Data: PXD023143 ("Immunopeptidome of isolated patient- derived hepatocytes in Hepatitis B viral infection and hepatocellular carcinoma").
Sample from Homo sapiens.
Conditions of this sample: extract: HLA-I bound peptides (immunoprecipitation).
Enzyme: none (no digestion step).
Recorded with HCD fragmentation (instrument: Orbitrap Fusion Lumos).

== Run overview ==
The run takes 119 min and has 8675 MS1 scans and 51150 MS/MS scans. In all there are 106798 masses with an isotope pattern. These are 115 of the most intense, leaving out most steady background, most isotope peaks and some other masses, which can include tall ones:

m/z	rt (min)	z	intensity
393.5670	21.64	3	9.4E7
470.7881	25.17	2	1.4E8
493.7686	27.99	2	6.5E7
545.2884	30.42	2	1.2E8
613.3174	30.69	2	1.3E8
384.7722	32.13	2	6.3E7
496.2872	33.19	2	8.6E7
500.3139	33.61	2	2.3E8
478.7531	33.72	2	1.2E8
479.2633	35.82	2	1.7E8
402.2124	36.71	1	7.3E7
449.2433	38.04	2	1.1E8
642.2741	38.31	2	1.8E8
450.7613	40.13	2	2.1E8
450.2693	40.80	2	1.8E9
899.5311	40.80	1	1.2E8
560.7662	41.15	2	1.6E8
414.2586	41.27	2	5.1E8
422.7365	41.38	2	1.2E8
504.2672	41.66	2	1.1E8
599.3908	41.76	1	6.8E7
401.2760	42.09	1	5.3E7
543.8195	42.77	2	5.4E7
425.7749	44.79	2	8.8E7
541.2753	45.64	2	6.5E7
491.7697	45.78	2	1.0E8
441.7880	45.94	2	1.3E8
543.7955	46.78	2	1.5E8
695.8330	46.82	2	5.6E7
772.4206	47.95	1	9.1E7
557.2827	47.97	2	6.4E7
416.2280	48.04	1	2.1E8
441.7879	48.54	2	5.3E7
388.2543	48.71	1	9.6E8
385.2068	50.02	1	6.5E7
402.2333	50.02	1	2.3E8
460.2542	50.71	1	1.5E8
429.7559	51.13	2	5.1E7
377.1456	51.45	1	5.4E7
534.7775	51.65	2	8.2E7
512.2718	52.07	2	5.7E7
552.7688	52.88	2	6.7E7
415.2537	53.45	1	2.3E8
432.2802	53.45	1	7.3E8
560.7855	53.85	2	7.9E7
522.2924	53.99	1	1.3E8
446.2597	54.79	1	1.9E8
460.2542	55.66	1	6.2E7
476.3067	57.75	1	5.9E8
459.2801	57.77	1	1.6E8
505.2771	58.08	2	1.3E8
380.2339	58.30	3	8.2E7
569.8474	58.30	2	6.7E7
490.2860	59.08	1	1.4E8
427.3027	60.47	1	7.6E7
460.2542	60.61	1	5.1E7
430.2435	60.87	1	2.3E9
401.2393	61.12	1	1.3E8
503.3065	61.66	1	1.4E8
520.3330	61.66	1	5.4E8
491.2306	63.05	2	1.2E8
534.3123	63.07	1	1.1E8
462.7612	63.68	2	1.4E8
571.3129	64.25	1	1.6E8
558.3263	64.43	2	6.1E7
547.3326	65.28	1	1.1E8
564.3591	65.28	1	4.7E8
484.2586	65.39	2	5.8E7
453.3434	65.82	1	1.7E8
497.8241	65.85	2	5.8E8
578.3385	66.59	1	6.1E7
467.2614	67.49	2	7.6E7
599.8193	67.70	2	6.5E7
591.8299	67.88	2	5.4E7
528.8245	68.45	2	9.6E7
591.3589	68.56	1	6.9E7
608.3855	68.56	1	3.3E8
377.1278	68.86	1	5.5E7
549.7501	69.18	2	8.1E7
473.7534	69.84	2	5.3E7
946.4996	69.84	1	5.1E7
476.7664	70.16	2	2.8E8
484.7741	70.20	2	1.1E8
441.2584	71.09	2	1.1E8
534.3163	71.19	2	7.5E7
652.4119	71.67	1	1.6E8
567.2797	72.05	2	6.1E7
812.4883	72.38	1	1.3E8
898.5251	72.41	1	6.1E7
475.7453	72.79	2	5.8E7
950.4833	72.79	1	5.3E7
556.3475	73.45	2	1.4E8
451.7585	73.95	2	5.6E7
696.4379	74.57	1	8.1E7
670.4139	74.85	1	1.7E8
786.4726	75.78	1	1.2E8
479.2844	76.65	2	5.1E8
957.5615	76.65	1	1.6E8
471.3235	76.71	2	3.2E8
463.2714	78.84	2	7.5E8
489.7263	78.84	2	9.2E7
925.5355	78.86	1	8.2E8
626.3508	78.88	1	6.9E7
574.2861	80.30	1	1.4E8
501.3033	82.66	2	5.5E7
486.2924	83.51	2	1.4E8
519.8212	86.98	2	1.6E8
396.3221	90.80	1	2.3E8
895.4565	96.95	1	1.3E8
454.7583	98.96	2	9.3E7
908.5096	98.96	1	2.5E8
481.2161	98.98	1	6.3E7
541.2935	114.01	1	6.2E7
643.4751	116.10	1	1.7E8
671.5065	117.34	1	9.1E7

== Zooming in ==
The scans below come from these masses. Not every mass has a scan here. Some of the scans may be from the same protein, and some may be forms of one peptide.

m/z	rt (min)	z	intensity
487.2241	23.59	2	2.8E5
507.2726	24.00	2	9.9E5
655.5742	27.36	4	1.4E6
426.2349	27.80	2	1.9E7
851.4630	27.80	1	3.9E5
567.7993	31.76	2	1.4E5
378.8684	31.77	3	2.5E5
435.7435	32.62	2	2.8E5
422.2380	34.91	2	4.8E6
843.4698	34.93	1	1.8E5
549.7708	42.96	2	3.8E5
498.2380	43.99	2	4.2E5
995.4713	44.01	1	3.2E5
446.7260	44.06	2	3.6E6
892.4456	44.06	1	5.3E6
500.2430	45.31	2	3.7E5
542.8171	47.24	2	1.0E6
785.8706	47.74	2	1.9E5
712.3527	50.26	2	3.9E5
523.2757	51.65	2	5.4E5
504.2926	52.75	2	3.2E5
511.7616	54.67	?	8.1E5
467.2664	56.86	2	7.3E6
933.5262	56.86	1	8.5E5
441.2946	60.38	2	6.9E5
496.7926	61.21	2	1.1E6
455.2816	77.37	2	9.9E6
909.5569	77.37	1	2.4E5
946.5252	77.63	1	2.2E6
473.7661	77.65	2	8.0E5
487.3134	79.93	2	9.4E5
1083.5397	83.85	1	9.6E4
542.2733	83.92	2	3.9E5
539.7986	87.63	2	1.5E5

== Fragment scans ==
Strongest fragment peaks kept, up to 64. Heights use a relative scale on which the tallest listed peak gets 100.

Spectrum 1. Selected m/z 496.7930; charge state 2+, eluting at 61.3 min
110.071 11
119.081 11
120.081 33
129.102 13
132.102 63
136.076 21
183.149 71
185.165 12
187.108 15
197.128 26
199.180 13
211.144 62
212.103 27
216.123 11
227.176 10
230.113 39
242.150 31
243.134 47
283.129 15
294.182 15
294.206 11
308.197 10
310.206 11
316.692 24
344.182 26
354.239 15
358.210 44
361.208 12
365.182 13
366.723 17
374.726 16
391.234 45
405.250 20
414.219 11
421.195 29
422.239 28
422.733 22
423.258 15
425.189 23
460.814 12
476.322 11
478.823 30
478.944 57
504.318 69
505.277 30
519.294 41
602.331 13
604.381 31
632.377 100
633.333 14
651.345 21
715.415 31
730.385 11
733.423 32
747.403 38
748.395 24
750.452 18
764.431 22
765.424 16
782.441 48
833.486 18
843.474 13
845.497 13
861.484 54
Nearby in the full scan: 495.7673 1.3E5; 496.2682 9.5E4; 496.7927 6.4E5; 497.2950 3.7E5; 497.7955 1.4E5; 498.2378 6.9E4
Assignments: 132.102 = y1, 183.149 = a2, 197.128 = internal PV, 211.144 = b2, 212.103 = internal QT-H2O, 230.113 = internal QT, 242.150 = y2-H2O, 243.134 = y2-NH3, 294.182 = internal PPV, 308.197 = b3, 344.182 = y3-NH3, 361.208 = y3, 391.234 = internal PPPV, 405.250 = b4, 422.239 = internal PPVQ, 476.322 = a5, 504.318 = b5, 519.294 = internal PPPVQ, 604.381 = a6, 632.377 = b6, 651.345 = internal PPVQTQ, 715.415 = b7-H2O, 733.423 = b7, 764.431 = y7-H2O, 782.441 = y7, 833.486 = a8, 843.474 = b8-H2O, 861.484 = b8
Peptide call: LPPPVQTQI
Probability correct: 90%
Could also be: PLPPVQTQI (10%)
These differ by one swap of neighbours.
From: NADH dehydrogenase [ubiquinone] 1 alpha subcomplex assembly factor 2 (NDUFAF2, Q8N183)

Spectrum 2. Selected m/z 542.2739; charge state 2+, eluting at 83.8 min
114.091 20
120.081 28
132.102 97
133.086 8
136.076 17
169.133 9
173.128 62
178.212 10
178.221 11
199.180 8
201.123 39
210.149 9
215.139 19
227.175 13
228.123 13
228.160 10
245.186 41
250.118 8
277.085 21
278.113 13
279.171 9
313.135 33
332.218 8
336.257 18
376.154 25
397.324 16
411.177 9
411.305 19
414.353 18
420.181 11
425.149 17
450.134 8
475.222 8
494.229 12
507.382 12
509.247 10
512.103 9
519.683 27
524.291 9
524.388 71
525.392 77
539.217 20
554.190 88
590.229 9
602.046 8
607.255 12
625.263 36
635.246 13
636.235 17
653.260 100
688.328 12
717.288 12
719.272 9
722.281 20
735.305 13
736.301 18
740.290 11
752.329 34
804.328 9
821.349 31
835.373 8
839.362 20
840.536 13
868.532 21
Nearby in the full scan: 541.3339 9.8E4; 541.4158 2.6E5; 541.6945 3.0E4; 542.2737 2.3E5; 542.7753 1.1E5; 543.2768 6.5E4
Assignments: 114.091 = y1-H2O, 132.102 = y1, 136.076 = immonium Y, 227.175 = y2-H2O, 245.186 = y2, 250.118 = a2, 278.113 = b2, 332.218 = y3, 376.154 = internal M[Oxidation]EV, 425.149 = b3, 475.222 = internal M[Oxidation]EVV, 539.217 = internal YM[Oxidation]EV, 554.190 = b4, 625.263 = a5, 635.246 = b5-H2O, 636.235 = b5-NH3, 653.260 = b5, 688.328 = b6-CH4SO, 735.305 = b6-NH3, 752.329 = b6, 821.349 = b7-H2O, 839.362 = b7
Peptide call: NYM[Oxidation]EVVSLL
Probability correct: 99%
From: Glycerol-3-phosphate dehydrogenase, mitochondrial (GPD2, P43304)

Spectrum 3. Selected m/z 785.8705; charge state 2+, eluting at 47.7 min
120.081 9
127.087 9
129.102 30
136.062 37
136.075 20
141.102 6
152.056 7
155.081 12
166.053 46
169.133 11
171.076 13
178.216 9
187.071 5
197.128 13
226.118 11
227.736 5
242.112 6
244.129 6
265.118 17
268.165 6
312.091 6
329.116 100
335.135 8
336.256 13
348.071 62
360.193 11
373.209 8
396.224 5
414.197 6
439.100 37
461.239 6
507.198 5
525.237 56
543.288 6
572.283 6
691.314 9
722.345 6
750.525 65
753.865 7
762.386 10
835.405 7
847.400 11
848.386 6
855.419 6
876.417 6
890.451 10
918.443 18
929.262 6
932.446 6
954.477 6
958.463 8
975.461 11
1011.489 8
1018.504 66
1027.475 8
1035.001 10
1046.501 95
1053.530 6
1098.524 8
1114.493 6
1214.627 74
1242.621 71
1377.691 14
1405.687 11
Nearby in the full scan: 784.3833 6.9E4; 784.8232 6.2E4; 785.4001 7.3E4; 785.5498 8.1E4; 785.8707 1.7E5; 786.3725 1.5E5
Assignments: 136.075 = immonium Y, 166.053 = y1, 226.118 = internal GAP, 265.118 = y2-CH4SO, 268.165 = internal APV, 329.116 = y2, 335.135 = b3, 360.193 = internal PVY, 461.239 = y4-CH4SO, 525.237 = y4, 572.283 = b12++, 691.314 = b6, 753.865 = prec-CH4SO++, 847.400 = b8, 890.451 = a9, 918.443 = b9, 975.461 = b10, 1018.504 = a11, 1046.501 = b11, 1214.627 = a13, 1242.621 = b13, 1377.691 = a14, 1405.687 = b14
Peptide call: GNYAERVGAGAPVYM[Oxidation]
Probability correct: 99%
From: Histone H2A type 2-C (H2AC20, Q16777) (or a close relative)

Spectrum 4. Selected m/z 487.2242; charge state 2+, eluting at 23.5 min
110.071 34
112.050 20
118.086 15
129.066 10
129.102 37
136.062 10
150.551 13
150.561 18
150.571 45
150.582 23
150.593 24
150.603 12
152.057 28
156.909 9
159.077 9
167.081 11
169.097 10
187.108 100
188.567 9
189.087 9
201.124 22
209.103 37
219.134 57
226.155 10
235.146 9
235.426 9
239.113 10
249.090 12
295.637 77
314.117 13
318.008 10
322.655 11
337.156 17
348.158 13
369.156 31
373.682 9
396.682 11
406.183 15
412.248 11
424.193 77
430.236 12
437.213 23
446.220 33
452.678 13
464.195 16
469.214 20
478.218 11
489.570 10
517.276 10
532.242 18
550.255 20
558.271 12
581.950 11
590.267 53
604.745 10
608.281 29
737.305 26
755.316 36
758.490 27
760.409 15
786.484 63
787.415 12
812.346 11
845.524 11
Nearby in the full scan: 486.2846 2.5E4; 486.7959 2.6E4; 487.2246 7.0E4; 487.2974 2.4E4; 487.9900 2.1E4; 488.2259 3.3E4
Assignments: 110.071 = immonium H, 118.086 = y1, 159.077 = internal AS, 201.124 = y2-H2O, 209.103 = b2, 219.134 = y2, 249.090 = internal M[Oxidation]T, 295.637 = b6-H2O++, 348.158 = y3-H2O, 369.156 = b7-H2O++, 406.183 = b4-H2O, 424.193 = b4, 478.218 = prec-H2O++, 532.242 = y5-H2O, 550.255 = y5, 590.267 = b6-H2O, 608.281 = b6, 737.305 = b7-H2O, 755.316 = b7
Peptide call: HASQPSM[Oxidation]TV
Probability correct: 99%
From: Mothers against decapentaplegic homolog 3 (SMAD3, P84022)

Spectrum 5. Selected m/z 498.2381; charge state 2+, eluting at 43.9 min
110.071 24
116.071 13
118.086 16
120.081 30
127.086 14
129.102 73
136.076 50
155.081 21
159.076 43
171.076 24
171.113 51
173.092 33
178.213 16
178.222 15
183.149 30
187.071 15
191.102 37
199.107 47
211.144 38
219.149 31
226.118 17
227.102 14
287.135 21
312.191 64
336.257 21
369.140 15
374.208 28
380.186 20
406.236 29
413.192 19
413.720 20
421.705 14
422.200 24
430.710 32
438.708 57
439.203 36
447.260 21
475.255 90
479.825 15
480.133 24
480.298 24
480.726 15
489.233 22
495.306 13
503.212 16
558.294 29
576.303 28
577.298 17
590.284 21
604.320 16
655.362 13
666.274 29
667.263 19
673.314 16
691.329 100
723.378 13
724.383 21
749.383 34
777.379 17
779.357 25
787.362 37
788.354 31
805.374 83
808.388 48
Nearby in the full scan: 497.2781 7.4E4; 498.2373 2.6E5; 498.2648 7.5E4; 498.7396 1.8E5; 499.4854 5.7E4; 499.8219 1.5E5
Assignments: 136.076 = immonium Y, 171.113 = a2, 173.092 = y2-H2O, 183.149 = internal PL-CO, 191.102 = y2, 199.107 = b2, 211.144 = internal PL, 287.135 = y3-H2O, 312.191 = b3, 374.208 = internal PLY, 447.260 = a4, 475.255 = b4, 489.233 = prec-H2O++, 503.212 = y5-H2O, 558.294 = b5-H2O, 576.303 = b5, 590.284 = internal PLYTD, 666.274 = y6-H2O, 667.263 = y6-NH3, 673.314 = b6-H2O, 691.329 = b6, 777.379 = a7, 779.357 = y7-H2O, 787.362 = b7-H2O, 805.374 = b7
Peptide call: TPLYTDNTA
Probability correct: 98%
From: Pre-mRNA-processing-splicing factor 8 (PRPF8, Q6P2Q9)

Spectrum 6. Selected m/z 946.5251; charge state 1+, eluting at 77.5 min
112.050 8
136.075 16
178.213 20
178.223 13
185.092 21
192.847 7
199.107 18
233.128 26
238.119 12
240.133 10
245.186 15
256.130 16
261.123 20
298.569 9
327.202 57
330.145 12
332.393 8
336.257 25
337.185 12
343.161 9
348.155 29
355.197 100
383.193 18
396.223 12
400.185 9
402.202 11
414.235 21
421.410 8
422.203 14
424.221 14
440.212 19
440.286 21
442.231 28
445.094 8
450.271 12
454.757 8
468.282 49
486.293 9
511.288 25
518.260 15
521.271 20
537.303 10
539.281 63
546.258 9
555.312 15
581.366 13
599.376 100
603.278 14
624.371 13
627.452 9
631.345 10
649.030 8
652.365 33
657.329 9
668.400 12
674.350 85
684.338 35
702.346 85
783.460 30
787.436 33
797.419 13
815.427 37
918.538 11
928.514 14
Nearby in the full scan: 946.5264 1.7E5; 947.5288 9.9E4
Assignments: 136.075 = immonium Y, 233.128 = a2, 238.119 = internal PTG-H2O, 245.186 = y2, 256.130 = internal PTG, 261.123 = b2, 343.161 = internal SPTG, 348.155 = b3, 355.197 = internal PTGV, 383.193 = internal PSPT, 440.212 = internal PSPTG, 468.282 = internal PTGVL, 518.260 = a5, 539.281 = internal PSPTGV, 546.258 = b5, 581.366 = y6-H2O, 599.376 = y6, 603.278 = b6, 668.400 = y7-H2O, 674.350 = a7, 684.338 = b7-H2O, 702.346 = b7, 783.460 = y8, 787.436 = a8, 797.419 = b8-H2O, 815.427 = b8, 928.514 = prec-H2O
Peptide call: YPSPTGVLI
Probability correct: 99%
From: Pre-mRNA-processing-splicing factor 8 (PRPF8, Q6P2Q9)

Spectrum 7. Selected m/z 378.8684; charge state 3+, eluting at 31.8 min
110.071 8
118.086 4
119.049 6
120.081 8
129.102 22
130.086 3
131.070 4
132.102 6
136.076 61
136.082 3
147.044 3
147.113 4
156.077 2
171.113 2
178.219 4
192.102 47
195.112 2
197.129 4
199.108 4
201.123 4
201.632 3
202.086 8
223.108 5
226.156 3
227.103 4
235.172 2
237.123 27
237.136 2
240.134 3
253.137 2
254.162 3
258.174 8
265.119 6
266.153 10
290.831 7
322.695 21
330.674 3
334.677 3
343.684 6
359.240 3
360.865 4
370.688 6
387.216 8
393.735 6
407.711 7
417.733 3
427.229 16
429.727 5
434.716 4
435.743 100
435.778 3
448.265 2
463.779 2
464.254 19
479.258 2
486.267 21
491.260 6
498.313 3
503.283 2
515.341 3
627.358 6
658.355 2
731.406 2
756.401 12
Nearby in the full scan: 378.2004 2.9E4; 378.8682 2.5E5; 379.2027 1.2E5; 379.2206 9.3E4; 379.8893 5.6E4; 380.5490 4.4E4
Assignments: 132.102 = y1, 136.076 = immonium Y, 171.113 = internal TP-CO, 199.108 = internal TP, 227.103 = internal PE, 237.123 = a2, 258.174 = y4++, 265.119 = b2, 290.831 = y7+++, 322.695 = y5++, 359.240 = y3, 387.216 = y6++, 427.229 = y7-NH3++, 435.743 = y7++, 486.267 = y8++, 498.313 = y4-NH3, 515.341 = y4, 627.358 = y5-NH3, 756.401 = y6-NH3
Peptide call: YTPEERRAL
Probability correct: 99%
From: Ubiquitin-conjugating enzyme E2 J1 (UBE2J1, Q9Y385)

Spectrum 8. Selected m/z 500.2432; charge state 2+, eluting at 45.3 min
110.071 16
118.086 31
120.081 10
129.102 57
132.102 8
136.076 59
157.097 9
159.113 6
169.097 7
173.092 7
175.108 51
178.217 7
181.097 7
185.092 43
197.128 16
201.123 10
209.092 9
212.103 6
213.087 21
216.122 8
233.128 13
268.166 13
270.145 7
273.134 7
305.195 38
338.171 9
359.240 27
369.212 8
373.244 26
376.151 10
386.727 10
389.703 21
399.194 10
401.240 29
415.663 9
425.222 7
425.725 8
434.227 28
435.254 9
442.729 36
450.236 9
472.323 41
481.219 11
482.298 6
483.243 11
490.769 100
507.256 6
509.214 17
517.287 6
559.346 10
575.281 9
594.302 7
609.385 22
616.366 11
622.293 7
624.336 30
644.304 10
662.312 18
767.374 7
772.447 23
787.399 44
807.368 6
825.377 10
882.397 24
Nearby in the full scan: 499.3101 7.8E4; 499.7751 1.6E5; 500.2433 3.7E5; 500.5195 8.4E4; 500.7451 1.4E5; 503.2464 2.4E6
Assignments: 118.086 = y1, 136.076 = immonium Y, 157.097 = y2-H2O, 175.108 = y2, 185.092 = a2, 213.087 = b2, 338.171 = y3, 376.151 = b3, 442.729 = y8++, 450.236 = internal YKAS, 575.281 = b5, 624.336 = y6, 644.304 = b6-H2O, 662.312 = b6, 787.399 = y7, 807.368 = b7-H2O, 825.377 = b7, 882.397 = b8
Peptide call: DPYKASYGV
Probability correct: 99%
From: Stomatin-like protein 2, mitochondrial (STOML2, Q9UJZ1)

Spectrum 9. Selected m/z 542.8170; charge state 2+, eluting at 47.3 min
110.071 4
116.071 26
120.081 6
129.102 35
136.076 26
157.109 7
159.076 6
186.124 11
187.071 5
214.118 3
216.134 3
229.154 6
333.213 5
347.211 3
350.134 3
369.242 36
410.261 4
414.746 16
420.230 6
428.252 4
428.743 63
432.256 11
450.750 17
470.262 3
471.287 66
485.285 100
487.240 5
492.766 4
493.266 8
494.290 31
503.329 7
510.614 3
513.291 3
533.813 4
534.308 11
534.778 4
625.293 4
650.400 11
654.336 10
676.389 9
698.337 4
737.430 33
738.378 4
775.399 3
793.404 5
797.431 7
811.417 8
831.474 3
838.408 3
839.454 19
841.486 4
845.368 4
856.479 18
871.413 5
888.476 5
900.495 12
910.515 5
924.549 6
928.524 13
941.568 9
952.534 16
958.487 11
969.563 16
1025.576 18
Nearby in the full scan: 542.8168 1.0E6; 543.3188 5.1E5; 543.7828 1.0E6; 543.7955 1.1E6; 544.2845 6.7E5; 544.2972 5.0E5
Assignments: 116.071 = y1, 136.076 = immonium Y, 229.154 = y2, 347.211 = b6++, 410.261 = b3, 420.230 = b7-NH3++, 428.743 = b7++, 485.285 = b8++, 533.813 = prec-H2O++, 534.308 = prec-NH3++, 676.389 = b6-NH3, 831.474 = y7, 839.454 = b7-NH3, 856.479 = b7, 910.515 = y8-H2O, 928.524 = y8, 941.568 = a8, 952.534 = b8-NH3, 969.563 = b8
Peptide call: RPRPSVYIP
Probability correct: 95%
From: Inositol-3-phosphate synthase 1 (ISYNA1, Q9NPH2)
Likely co-fragmented peptide: DAYSFSRKI/2 at m/z 543.78, with 187.071 = b2, 350.134 = b3, 503.329 = y4, 650.400 = y5, 737.430 = y6, 900.495 = y7

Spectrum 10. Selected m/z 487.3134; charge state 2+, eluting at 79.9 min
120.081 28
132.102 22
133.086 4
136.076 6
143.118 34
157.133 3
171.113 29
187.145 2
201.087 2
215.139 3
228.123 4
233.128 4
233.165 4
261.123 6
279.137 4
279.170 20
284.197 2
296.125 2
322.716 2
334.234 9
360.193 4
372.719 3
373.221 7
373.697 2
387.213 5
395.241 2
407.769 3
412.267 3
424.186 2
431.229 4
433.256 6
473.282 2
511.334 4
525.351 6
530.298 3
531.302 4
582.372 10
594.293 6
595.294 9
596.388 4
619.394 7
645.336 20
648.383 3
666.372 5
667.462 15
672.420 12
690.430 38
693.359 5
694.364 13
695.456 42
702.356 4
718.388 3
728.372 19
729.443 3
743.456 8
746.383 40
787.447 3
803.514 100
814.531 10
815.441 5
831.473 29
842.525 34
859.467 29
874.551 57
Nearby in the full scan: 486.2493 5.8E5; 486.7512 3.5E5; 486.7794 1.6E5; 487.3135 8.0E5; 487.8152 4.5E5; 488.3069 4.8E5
Assignments: 120.081 = immonium F, 132.102 = y1, 143.118 = a2, 171.113 = b2, 279.170 = y2, 284.197 = b3, 412.267 = internal ALAR, 511.334 = b5, 582.372 = b6, 619.394 = y5, 667.462 = a7, 690.430 = y6, 695.456 = b7, 803.514 = y7, 814.531 = a8, 842.525 = b8, 874.551 = y8
Peptide call: VALARALFI
Probability correct: 99%
From: ATP-binding cassette sub-family F member 2 (ABCF2, Q9UG63)

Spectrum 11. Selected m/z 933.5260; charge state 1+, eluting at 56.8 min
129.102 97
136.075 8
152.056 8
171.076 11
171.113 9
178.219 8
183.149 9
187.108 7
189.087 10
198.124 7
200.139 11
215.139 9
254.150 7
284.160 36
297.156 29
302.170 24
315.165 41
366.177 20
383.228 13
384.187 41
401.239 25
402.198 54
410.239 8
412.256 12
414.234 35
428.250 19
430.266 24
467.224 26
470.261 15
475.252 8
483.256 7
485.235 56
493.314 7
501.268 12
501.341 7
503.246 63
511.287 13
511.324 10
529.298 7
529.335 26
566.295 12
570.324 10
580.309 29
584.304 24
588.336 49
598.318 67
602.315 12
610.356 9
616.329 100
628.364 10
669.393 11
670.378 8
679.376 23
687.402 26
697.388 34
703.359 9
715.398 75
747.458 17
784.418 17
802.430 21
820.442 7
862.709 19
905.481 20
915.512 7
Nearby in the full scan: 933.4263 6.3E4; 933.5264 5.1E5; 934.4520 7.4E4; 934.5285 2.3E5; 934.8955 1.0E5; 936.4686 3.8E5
Assignments: 171.076 = internal ST-H2O, 187.108 = internal VS, 189.087 = internal ST, 200.139 = internal AK, 215.139 = internal TI, 284.160 = internal STI-H2O, 302.170 = internal STI, 315.165 = b3, 384.187 = b4-H2O, 401.239 = internal STIV, 402.198 = b4, 430.266 = internal KSTI, 475.252 = a5, 485.235 = b5-H2O, 503.246 = b5, 588.336 = a6, 598.318 = b6-H2O, 616.329 = b6, 687.402 = a7, 697.388 = b7-H2O, 715.398 = b7, 747.458 = y7, 784.418 = b8-H2O, 802.430 = b8, 915.512 = prec-H2O
Peptide call: DAKSTIVSI
Probability correct: 99%
From: Protein disulfide-isomerase TMX3 (TMX3, Q96JJ7)

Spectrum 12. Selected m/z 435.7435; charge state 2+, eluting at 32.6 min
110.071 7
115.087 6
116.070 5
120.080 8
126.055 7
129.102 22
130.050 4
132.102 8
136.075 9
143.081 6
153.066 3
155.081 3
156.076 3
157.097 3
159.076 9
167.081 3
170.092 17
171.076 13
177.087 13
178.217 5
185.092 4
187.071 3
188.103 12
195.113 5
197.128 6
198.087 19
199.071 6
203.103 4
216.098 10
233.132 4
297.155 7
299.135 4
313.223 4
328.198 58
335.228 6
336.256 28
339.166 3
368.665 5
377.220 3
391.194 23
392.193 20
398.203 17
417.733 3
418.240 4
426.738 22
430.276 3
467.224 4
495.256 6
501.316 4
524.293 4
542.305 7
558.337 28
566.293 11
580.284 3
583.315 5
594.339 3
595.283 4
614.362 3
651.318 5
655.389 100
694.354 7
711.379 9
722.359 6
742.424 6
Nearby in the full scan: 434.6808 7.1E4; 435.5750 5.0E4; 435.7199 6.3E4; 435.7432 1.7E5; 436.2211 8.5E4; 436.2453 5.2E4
Assignments: 115.087 = internal AA-CO, 132.102 = y1, 143.081 = internal AA, 155.081 = internal PG, 157.097 = internal SP-CO, 167.081 = internal SP-H2O, 185.092 = internal SP, 188.103 = a2, 198.087 = b2-H2O, 199.071 = b2-NH3, 216.098 = b2, 328.198 = y7++, 426.738 = prec-H2O++, 430.276 = y4, 501.316 = y5, 524.293 = internal PGARAA, 558.337 = y6, 580.284 = b6-NH3, 651.318 = b7-NH3, 655.389 = y7, 722.359 = b8-NH3, 742.424 = y8
Peptide call: QSPGARAAL
Probability correct: 99%
From: Aldehyde dehydrogenase family 16 member A1 (ALDH16A1, Q8IZ83)

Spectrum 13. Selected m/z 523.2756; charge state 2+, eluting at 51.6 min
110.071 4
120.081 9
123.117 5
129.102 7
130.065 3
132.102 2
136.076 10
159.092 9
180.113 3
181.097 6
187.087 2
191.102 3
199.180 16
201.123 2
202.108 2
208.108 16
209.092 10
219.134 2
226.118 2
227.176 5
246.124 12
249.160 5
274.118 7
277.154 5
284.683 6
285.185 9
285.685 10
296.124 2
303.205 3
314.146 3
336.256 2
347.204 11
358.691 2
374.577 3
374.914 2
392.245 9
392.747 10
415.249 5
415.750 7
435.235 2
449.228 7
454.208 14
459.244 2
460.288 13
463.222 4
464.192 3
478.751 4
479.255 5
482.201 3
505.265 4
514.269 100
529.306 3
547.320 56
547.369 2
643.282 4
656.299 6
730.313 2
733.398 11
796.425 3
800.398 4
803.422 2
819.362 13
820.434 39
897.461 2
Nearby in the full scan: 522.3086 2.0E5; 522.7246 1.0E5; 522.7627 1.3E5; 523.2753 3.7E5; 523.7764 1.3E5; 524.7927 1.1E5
Assignments: 159.092 = immonium W, 191.102 = y2, 201.123 = internal SI, 208.108 = b2-H2O, 209.092 = b2-NH3, 226.118 = b2, 246.124 = internal SW-CO, 274.118 = internal SW, 296.124 = b3-NH3, 347.204 = y3, 358.691 = y6-NH3++, 459.244 = y8++, 460.288 = y4, 478.751 = b8++, 482.201 = b4-NH3, 514.269 = prec-H2O++, 529.306 = y5-H2O, 547.320 = y5, 733.398 = y6, 820.434 = y7
Peptide call: QPSWSIRTA
Probability correct: 99%
From: Ubiquitin-conjugating enzyme E2 J1 (UBE2J1, Q9Y385)

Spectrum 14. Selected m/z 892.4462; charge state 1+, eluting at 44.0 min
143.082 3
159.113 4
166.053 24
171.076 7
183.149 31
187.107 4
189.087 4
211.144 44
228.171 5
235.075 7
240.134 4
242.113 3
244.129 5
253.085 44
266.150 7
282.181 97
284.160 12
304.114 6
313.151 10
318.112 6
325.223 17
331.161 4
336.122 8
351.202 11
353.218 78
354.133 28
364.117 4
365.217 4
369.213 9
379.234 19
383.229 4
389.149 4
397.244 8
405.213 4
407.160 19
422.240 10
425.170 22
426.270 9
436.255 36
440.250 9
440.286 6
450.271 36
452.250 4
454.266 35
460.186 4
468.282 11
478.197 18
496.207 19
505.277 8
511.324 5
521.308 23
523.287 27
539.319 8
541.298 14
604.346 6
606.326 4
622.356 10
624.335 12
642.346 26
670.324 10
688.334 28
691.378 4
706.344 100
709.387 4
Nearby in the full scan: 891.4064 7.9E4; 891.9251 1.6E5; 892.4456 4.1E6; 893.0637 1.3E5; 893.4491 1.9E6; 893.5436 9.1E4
Assignments: 143.082 = internal AA, 159.113 = a2, 166.053 = y1, 183.149 = internal PL-CO, 187.107 = b2, 189.087 = y2-CH4SO, 211.144 = internal PL, 235.075 = y2-H2O, 244.129 = internal AAT, 253.085 = y2, 282.181 = internal PLA, 284.160 = b3, 331.161 = internal AATS, 336.122 = y3-H2O, 353.218 = internal PLAA, 354.133 = y3, 379.234 = b4-H2O, 397.244 = b4, 407.160 = y4-H2O, 425.170 = y4, 440.286 = a5, 450.271 = b5-H2O, 454.266 = internal PLAAT, 468.282 = b5, 478.197 = y5-H2O, 496.207 = y5, 511.324 = a6, 521.308 = b6-H2O, 539.319 = b6, 541.298 = internal PLAATS, 622.356 = b7-H2O, 642.346 = y7-CH4SO, 688.334 = y7-H2O, 706.344 = y7, 709.387 = b8-H2O
Peptide call: SVPLAATSM[Oxidation]
Probability correct: 99%
From: OCIA domain-containing protein 1 (OCIAD1, Q9NX40)

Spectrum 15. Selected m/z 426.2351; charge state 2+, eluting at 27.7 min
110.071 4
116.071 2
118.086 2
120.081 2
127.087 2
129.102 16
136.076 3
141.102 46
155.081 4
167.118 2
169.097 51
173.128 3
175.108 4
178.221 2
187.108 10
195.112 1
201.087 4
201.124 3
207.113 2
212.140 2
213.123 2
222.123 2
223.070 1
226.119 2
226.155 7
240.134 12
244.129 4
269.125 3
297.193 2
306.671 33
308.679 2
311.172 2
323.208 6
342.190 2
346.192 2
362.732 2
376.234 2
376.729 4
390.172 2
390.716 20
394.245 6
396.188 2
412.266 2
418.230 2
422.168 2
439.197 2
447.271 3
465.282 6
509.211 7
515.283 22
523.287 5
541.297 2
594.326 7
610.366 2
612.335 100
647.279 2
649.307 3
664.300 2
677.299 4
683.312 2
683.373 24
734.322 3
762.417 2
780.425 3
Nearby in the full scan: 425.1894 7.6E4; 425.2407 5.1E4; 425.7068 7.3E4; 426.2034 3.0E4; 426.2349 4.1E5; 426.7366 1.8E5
Assignments: 141.102 = a2, 167.118 = internal PP-CO, 169.097 = b2, 195.112 = internal PP, 201.087 = y2-H2O, 212.140 = a3, 222.123 = b3-H2O, 226.155 = internal PK, 240.134 = b3, 297.193 = internal PKA, 306.671 = y6++, 308.679 = b7-NH3++, 323.208 = internal PPK, 342.190 = y7++, 390.716 = y8++, 394.245 = internal APPK, 418.230 = y4, 515.283 = y5, 523.287 = internal PPKAE, 594.326 = y6-H2O, 612.335 = y6, 683.373 = y7, 762.417 = b8, 780.425 = y8
Peptide call: APAPPKAEA
Probability correct: 90%

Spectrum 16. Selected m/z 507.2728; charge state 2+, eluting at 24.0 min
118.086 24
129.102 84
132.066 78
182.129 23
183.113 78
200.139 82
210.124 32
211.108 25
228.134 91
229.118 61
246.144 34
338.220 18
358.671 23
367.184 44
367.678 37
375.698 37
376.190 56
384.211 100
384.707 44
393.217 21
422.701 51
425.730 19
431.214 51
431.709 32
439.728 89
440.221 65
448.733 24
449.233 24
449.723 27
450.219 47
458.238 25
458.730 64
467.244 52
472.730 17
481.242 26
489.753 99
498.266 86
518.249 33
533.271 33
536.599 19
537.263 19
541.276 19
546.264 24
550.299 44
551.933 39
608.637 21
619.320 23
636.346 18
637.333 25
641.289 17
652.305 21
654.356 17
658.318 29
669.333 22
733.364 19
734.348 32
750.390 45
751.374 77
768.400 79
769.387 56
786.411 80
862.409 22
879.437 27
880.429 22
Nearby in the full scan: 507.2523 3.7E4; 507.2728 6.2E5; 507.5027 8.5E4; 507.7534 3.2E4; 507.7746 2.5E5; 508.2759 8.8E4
Assignments: 118.086 = y1, 200.139 = a2, 210.124 = b2-H2O, 211.108 = b2-NH3, 228.134 = b2, 229.118 = y2-NH3, 246.144 = y2, 338.220 = b3-H2O, 375.698 = b7-H2O++, 376.190 = b7-NH3++, 384.707 = b7++, 439.728 = b8-H2O++, 440.221 = b8-NH3++, 448.733 = b8++, 449.233 = b8++ 13C, 498.266 = prec-H2O++, 550.299 = b5-NH3, 636.346 = b6-H2O, 637.333 = b6-NH3, 641.289 = y6-NH3, 654.356 = b6, 658.318 = y6, 750.390 = b7-H2O, 751.374 = b7-NH3, 768.400 = b7, 769.387 = y7-NH3, 786.411 = y7, 879.437 = b8-NH3
Peptide call: QVKPNSNQV
Probability correct: 99%
From: Glutamate--cysteine ligase regulatory subunit (GCLM, P48507)

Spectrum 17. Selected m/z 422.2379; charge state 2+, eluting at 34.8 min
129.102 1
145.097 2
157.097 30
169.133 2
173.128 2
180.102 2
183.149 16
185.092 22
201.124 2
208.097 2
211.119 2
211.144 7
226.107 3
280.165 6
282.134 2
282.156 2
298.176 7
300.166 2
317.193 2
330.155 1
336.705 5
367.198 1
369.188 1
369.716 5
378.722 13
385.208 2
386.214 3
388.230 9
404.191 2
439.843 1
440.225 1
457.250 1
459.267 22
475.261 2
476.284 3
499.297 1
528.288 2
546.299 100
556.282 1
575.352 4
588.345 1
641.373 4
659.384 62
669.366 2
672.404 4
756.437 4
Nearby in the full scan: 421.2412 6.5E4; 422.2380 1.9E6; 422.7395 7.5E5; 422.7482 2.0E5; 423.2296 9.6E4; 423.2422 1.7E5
Assignments: 157.097 = a2, 173.128 = internal LS-CO, 183.149 = internal PL-CO, 185.092 = b2, 201.124 = internal LS, 211.144 = internal PL, 280.165 = b3-H2O, 298.176 = b3, 300.166 = y3-NH3, 317.193 = y3, 367.198 = b4-H2O, 369.716 = y8-H2O++, 378.722 = y8++, 385.208 = b4, 386.214 = internal SAAR, 388.230 = y4, 459.267 = y5, 528.288 = y6-H2O, 546.299 = y6, 641.373 = y7-H2O, 659.384 = y7, 756.437 = y8
Peptide call: SPLSAARAA
Probability correct: 99%
From: Polyprenol dehydrogenase (DHRSX, Q8N5I4)

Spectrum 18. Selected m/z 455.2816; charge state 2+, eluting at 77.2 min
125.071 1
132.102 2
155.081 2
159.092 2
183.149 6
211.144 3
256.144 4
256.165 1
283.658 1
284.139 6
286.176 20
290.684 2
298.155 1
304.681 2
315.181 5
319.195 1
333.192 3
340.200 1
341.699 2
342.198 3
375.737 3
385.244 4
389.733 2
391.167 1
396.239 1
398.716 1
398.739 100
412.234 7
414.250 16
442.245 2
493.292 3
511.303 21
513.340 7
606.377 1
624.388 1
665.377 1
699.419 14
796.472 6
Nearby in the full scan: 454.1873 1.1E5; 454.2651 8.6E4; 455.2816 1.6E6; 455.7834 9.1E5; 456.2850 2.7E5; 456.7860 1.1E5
Assignments: 132.102 = y1, 155.081 = internal PG, 159.092 = immonium W, 183.149 = a2, 211.144 = b2, 256.144 = internal PW-CO, 284.139 = internal PW, 286.176 = y3, 315.181 = internal WK, 341.699 = y6-NH3++, 385.244 = y4, 389.733 = b7++, 398.739 = y7++, 412.234 = internal PWK, 414.250 = internal WKV, 511.303 = internal PWKV, 513.340 = y5, 606.377 = b5-H2O, 624.388 = b5, 665.377 = internal PWKVPG, 699.419 = y6, 796.472 = y7
Peptide call: IPWKVPGL
Probability correct: 99%
From: Pre-mRNA-processing-splicing factor 8 (PRPF8, Q6P2Q9)

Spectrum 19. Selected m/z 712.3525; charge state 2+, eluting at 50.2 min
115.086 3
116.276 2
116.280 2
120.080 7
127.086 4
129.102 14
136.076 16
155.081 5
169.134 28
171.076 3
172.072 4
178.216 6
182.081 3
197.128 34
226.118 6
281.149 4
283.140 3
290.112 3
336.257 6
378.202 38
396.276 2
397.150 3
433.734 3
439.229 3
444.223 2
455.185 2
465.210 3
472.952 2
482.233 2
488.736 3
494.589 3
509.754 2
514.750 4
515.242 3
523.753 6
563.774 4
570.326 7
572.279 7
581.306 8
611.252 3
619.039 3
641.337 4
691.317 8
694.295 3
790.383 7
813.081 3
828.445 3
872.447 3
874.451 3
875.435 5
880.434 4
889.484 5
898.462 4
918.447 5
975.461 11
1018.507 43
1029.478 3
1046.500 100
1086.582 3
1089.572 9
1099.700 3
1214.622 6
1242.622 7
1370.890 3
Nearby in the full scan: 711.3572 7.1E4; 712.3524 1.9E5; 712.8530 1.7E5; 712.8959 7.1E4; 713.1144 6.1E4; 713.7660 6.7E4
Relative to scan 3, the neutral mass is about 147.04 Da lighter. Recurring here: scan 3's b6, b9, b10, b11, b12++ and b13. Moved by the same mass: that scan's y2 to 182.081 (y1 here), y4 to 378.202 (y3 here).
Assignments: 136.076 = immonium Y, 169.134 = internal PV-CO, 172.072 = b2, 182.081 = y1, 197.128 = internal PV, 226.118 = internal GAP, 281.149 = y2, 378.202 = y3, 514.750 = b11-H2O++, 515.242 = b11-NH3++, 523.753 = b11++, 572.279 = b12++, 691.317 = b6, 790.383 = b7, 889.484 = y9, 918.447 = b9, 975.461 = b10, 1018.507 = a11, 1029.478 = b11-NH3, 1046.500 = b11, 1089.572 = y11, 1214.622 = a13, 1242.622 = b13
Peptide call: GNYAERVGAGAPVY
Probability correct: 99%
From: Histone H2A type 2-C (H2AC20, Q16777) (or a close relative)

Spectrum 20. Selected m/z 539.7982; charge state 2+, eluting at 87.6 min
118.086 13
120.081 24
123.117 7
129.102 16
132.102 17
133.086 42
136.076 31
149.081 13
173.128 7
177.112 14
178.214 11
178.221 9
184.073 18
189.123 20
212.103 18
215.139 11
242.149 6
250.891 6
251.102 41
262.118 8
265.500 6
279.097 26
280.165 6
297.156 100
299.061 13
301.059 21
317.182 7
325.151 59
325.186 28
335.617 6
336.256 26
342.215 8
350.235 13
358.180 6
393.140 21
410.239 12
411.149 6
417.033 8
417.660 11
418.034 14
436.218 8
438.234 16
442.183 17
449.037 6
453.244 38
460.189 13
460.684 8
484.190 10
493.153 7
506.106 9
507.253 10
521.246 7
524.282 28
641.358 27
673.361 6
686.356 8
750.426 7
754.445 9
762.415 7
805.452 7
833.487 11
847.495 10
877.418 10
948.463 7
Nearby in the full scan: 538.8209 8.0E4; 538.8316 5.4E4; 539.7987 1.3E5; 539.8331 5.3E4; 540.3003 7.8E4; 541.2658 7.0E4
Assignments: 118.086 = y1, 189.123 = y2, 297.156 = a4, 317.182 = y3, 325.151 = b4, 410.239 = a5, 438.234 = b5, 641.358 = y6, 754.445 = y7, 762.415 = b8
Peptide call: [Gln->pyro-Glu]-QGGVLPNIQAV
Probability correct: 99%
From: Histone H2A type 2-C (H2AC20, Q16777) (or a close relative)

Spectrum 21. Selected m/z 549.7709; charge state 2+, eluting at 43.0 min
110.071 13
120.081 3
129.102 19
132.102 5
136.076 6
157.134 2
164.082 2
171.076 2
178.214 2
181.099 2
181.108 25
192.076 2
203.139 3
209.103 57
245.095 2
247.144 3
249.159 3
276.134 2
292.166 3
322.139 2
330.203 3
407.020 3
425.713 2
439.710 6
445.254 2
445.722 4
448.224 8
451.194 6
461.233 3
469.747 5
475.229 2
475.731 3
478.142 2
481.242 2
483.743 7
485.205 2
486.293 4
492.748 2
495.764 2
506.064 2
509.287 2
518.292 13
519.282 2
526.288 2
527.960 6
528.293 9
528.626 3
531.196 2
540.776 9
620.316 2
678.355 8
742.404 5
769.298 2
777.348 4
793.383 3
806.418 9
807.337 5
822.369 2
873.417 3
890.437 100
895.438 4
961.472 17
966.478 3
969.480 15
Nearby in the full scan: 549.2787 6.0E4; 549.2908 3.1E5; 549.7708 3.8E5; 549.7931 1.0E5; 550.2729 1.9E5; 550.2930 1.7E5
Assignments: 110.071 = immonium H, 120.081 = immonium F, 132.102 = y1, 181.108 = a2, 209.103 = b2, 445.722 = y7++, 481.242 = y8++, 678.355 = y5, 793.383 = y6, 873.417 = y7-NH3, 890.437 = y7, 961.472 = y8
Peptide call: HAPDNFREL
Probability correct: 99%
From: Solute carrier family 12 member 4 (SLC12A4, Q9UP95)
Likely co-fragmented peptide: KYGRDFQAI/2 at m/z 549.29, with 203.139 = y2, 292.166 = b2, 620.316 = b5, 806.418 = y7, 895.438 = b7, 966.478 = b8, 969.480 = y8

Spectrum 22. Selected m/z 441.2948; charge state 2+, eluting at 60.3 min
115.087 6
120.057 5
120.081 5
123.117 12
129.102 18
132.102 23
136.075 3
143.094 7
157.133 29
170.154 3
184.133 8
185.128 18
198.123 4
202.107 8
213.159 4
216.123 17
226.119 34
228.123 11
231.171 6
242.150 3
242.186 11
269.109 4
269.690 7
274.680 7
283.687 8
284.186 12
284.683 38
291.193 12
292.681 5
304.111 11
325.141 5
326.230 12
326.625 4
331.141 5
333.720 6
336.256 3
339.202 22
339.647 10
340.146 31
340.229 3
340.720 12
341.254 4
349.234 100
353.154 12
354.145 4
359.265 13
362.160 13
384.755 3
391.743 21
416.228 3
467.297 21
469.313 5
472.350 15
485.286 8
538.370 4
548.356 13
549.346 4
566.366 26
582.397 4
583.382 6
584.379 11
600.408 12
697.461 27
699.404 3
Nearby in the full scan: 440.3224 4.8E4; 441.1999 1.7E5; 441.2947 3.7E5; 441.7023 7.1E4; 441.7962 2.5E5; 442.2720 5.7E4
Assignments: 132.102 = y1, 157.133 = a2, 185.128 = b2, 213.159 = y2-H2O, 231.171 = y2, 339.202 = internal PQI, 340.720 = y6-NH3++, 341.254 = y3-H2O, 349.234 = y6++, 359.265 = y3, 384.755 = y7++, 467.297 = internal PQIK, 469.313 = internal QIKV, 472.350 = y4, 566.366 = internal PQIKV, 583.382 = y5-NH3, 600.408 = y5, 697.461 = y6
Peptide call: LAPQIKVI
Probability correct: 99%
From: Argininosuccinate synthase (ASS1, P00966)

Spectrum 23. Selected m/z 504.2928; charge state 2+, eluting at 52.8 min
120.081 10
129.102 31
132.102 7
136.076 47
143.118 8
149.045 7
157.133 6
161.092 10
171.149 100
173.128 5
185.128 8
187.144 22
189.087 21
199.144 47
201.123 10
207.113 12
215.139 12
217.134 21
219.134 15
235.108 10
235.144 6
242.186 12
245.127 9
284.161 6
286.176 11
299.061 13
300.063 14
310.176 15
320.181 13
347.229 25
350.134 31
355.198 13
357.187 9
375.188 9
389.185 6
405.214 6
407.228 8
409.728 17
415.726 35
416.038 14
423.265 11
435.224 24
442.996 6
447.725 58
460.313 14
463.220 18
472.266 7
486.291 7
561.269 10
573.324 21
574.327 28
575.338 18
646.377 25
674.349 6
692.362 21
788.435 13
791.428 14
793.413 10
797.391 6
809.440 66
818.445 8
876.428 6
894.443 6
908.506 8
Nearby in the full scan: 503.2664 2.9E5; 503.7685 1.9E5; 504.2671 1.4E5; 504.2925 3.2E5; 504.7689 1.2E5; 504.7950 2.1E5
Assignments: 136.076 = immonium Y, 171.149 = a2, 199.144 = b2, 201.123 = y2-H2O, 219.134 = y2, 347.229 = y3, 350.134 = internal YAD, 460.313 = y4, 463.220 = internal YADI, 575.338 = y5, 646.377 = y6, 791.428 = y7-H2O, 809.440 = y7, 908.506 = y8
Peptide call: VVYADIKTV
Probability correct: 95%
Could also be: VVEGYIKIS (5%)
Different peptides fit this precursor.
From: Putative C-type lectin-like domain family 1 (CLECL1P, Q8IZS7)

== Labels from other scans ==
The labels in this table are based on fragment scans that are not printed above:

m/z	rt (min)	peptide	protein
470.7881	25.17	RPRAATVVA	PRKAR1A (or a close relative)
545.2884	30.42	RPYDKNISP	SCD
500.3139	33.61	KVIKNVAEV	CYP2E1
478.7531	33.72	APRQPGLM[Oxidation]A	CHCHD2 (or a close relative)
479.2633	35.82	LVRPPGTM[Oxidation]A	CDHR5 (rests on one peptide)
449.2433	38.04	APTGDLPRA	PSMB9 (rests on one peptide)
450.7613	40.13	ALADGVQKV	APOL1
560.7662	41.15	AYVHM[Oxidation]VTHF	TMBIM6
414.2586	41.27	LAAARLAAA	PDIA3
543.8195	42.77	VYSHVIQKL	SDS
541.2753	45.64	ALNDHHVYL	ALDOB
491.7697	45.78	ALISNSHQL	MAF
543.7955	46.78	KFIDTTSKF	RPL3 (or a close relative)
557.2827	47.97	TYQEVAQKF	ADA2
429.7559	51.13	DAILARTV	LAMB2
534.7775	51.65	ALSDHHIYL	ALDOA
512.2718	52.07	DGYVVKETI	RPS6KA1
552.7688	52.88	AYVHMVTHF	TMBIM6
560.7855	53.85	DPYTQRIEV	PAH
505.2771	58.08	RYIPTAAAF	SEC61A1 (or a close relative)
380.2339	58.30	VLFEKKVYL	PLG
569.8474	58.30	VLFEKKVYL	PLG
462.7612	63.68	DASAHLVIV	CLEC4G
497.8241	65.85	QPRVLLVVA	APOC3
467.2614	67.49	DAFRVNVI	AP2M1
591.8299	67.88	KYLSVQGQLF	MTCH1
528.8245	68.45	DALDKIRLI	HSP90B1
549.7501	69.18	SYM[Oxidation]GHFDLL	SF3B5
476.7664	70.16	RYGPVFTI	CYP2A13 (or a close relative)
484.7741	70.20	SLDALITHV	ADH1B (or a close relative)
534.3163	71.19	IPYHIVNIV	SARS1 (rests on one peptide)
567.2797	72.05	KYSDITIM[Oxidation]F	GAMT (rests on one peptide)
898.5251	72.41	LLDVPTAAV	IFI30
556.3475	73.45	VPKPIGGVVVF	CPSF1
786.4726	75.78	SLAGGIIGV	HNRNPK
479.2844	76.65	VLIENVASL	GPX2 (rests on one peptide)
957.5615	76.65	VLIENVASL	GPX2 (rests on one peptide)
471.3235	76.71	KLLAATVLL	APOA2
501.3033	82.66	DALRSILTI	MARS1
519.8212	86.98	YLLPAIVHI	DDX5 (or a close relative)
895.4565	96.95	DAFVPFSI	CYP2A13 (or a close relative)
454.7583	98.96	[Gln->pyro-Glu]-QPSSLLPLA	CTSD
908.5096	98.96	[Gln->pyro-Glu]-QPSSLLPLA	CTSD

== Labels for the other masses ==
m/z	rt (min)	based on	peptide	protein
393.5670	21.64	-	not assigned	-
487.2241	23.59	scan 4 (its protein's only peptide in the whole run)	HASQPSM[Oxidation]TV	SMAD3 (rests on one peptide)
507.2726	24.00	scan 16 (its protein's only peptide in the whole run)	QVKPNSNQV	GCLM (rests on one peptide)
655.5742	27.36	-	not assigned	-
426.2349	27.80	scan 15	APAPPKAEA	-
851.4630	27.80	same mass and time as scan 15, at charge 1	APAPPKAEA	-
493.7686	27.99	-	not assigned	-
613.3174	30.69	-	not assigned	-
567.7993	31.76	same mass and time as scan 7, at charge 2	YTPEERRAL	UBE2J1
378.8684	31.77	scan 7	YTPEERRAL	UBE2J1
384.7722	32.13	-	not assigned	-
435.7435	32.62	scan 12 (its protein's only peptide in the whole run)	QSPGARAAL	ALDH16A1 (rests on one peptide)
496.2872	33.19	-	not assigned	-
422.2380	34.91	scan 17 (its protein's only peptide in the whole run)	SPLSAARAA	DHRSX (rests on one peptide)
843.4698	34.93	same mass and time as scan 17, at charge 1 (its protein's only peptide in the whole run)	SPLSAARAA	DHRSX (rests on one peptide)
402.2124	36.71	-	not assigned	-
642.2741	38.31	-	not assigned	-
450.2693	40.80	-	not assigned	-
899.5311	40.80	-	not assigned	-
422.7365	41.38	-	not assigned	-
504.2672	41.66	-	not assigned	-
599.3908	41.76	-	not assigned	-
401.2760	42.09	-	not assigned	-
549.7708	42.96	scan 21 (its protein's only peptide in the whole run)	HAPDNFREL	SLC12A4 (rests on one peptide)
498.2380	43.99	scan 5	TPLYTDNTA	PRPF8
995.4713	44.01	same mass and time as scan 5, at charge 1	TPLYTDNTA	PRPF8
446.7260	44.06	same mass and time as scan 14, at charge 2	SVPLAATSM[Oxidation]	OCIAD1
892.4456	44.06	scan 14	SVPLAATSM[Oxidation]	OCIAD1
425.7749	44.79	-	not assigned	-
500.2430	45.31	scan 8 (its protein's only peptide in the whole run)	DPYKASYGV	STOML2 (rests on one peptide)
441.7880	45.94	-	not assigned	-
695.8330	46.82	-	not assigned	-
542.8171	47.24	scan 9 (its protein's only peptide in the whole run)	RPRPSVYIP	ISYNA1 (rests on one peptide)
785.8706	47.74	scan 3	GNYAERVGAGAPVYM[Oxidation]	H2AC20 (or a close relative)
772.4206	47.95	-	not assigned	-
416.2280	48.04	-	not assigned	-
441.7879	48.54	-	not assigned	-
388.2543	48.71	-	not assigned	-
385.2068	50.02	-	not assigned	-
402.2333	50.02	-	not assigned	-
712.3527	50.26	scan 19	GNYAERVGAGAPVY	H2AC20 (or a close relative)
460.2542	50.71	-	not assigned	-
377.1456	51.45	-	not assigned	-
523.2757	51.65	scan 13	QPSWSIRTA	UBE2J1
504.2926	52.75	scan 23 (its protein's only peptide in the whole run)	VVYADIKTV	CLECL1P (rests on one peptide)
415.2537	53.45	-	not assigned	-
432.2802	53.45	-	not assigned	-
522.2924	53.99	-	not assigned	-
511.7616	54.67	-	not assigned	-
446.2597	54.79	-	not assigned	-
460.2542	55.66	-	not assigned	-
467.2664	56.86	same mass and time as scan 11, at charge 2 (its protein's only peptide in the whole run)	DAKSTIVSI	TMX3 (rests on one peptide)
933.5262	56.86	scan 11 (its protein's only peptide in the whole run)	DAKSTIVSI	TMX3 (rests on one peptide)
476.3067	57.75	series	likely a PEG-type polymer or detergent, in a series with steps of C2H4O	-
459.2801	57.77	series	likely a PEG-type polymer or detergent, in a series with steps of C2H4O	-
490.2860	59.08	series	likely a PEG-type polymer or detergent, in a series with steps of C2H4O	-
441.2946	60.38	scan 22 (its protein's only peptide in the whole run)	LAPQIKVI	ASS1 (rests on one peptide)
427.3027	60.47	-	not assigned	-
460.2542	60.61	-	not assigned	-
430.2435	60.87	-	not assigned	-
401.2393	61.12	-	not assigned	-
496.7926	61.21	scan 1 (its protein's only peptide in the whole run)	LPPPVQTQI	NDUFAF2 (rests on one peptide)
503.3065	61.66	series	likely a PEG-type polymer or detergent, in a series with steps of C2H4O	-
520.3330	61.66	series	likely a PEG-type polymer or detergent, in a series with steps of C2H4O	-
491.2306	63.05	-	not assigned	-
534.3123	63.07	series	likely a PEG-type polymer or detergent, in a series with steps of C2H4O	-
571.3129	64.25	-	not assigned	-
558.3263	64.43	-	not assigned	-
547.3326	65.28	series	likely a PEG-type polymer or detergent, in a series with steps of C2H4O	-
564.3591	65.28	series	likely a PEG-type polymer or detergent, in a series with steps of C2H4O	-
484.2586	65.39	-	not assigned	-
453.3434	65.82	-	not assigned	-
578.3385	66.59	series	likely a PEG-type polymer or detergent, in a series with steps of C2H4O	-
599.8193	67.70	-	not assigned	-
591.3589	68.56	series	likely a PEG-type polymer or detergent, in a series with steps of C2H4O	-
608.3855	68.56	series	likely a PEG-type polymer or detergent, in a series with steps of C2H4O	-
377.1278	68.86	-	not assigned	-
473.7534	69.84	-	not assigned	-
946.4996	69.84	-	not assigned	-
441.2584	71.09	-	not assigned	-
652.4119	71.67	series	likely a PEG-type polymer or detergent, in a series with steps of C2H4O	-
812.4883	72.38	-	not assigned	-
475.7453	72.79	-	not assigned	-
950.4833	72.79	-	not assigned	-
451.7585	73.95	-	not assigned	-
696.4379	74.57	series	likely a PEG-type polymer or detergent, in a series with steps of C2H4O	-
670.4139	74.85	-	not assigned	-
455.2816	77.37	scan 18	IPWKVPGL	PRPF8
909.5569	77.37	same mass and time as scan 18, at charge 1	IPWKVPGL	PRPF8
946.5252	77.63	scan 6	YPSPTGVLI	PRPF8
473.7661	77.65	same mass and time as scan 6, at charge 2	YPSPTGVLI	PRPF8
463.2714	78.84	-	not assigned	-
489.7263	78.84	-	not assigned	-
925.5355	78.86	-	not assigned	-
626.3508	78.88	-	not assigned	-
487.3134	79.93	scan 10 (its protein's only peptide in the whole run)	VALARALFI	ABCF2 (rests on one peptide)
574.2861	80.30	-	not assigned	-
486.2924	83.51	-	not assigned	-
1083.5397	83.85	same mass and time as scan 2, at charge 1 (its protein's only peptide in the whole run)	NYM[Oxidation]EVVSLL	GPD2 (rests on one peptide)
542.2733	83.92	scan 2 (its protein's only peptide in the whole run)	NYM[Oxidation]EVVSLL	GPD2 (rests on one peptide)
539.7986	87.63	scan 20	[Gln->pyro-Glu]-QGGVLPNIQAV	H2AC20 (or a close relative)
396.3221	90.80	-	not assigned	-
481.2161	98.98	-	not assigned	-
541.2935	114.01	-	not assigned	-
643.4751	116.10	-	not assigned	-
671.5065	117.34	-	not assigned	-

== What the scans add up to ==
- Scans 3, 19 and 20: 3 peptides of Histone H2A type 2-C (H2AC20, Q16777). These scans cover residues 38-52 and 105-115 of its 129 residues. Each could also come from a close relative.
- Scans 5, 6 and 18: 3 peptides of Pre-mRNA-processing-splicing factor 8 (PRPF8, Q6P2Q9). These scans cover residues 391-399, 724-731 and 1695-1703 of its 2335 residues.
- Scans 7 and 13: 2 peptides of Ubiquitin-conjugating enzyme E2 J1 (UBE2J1, Q9Y385). These scans cover residues 103-111 and 132-140 of its 318 residues.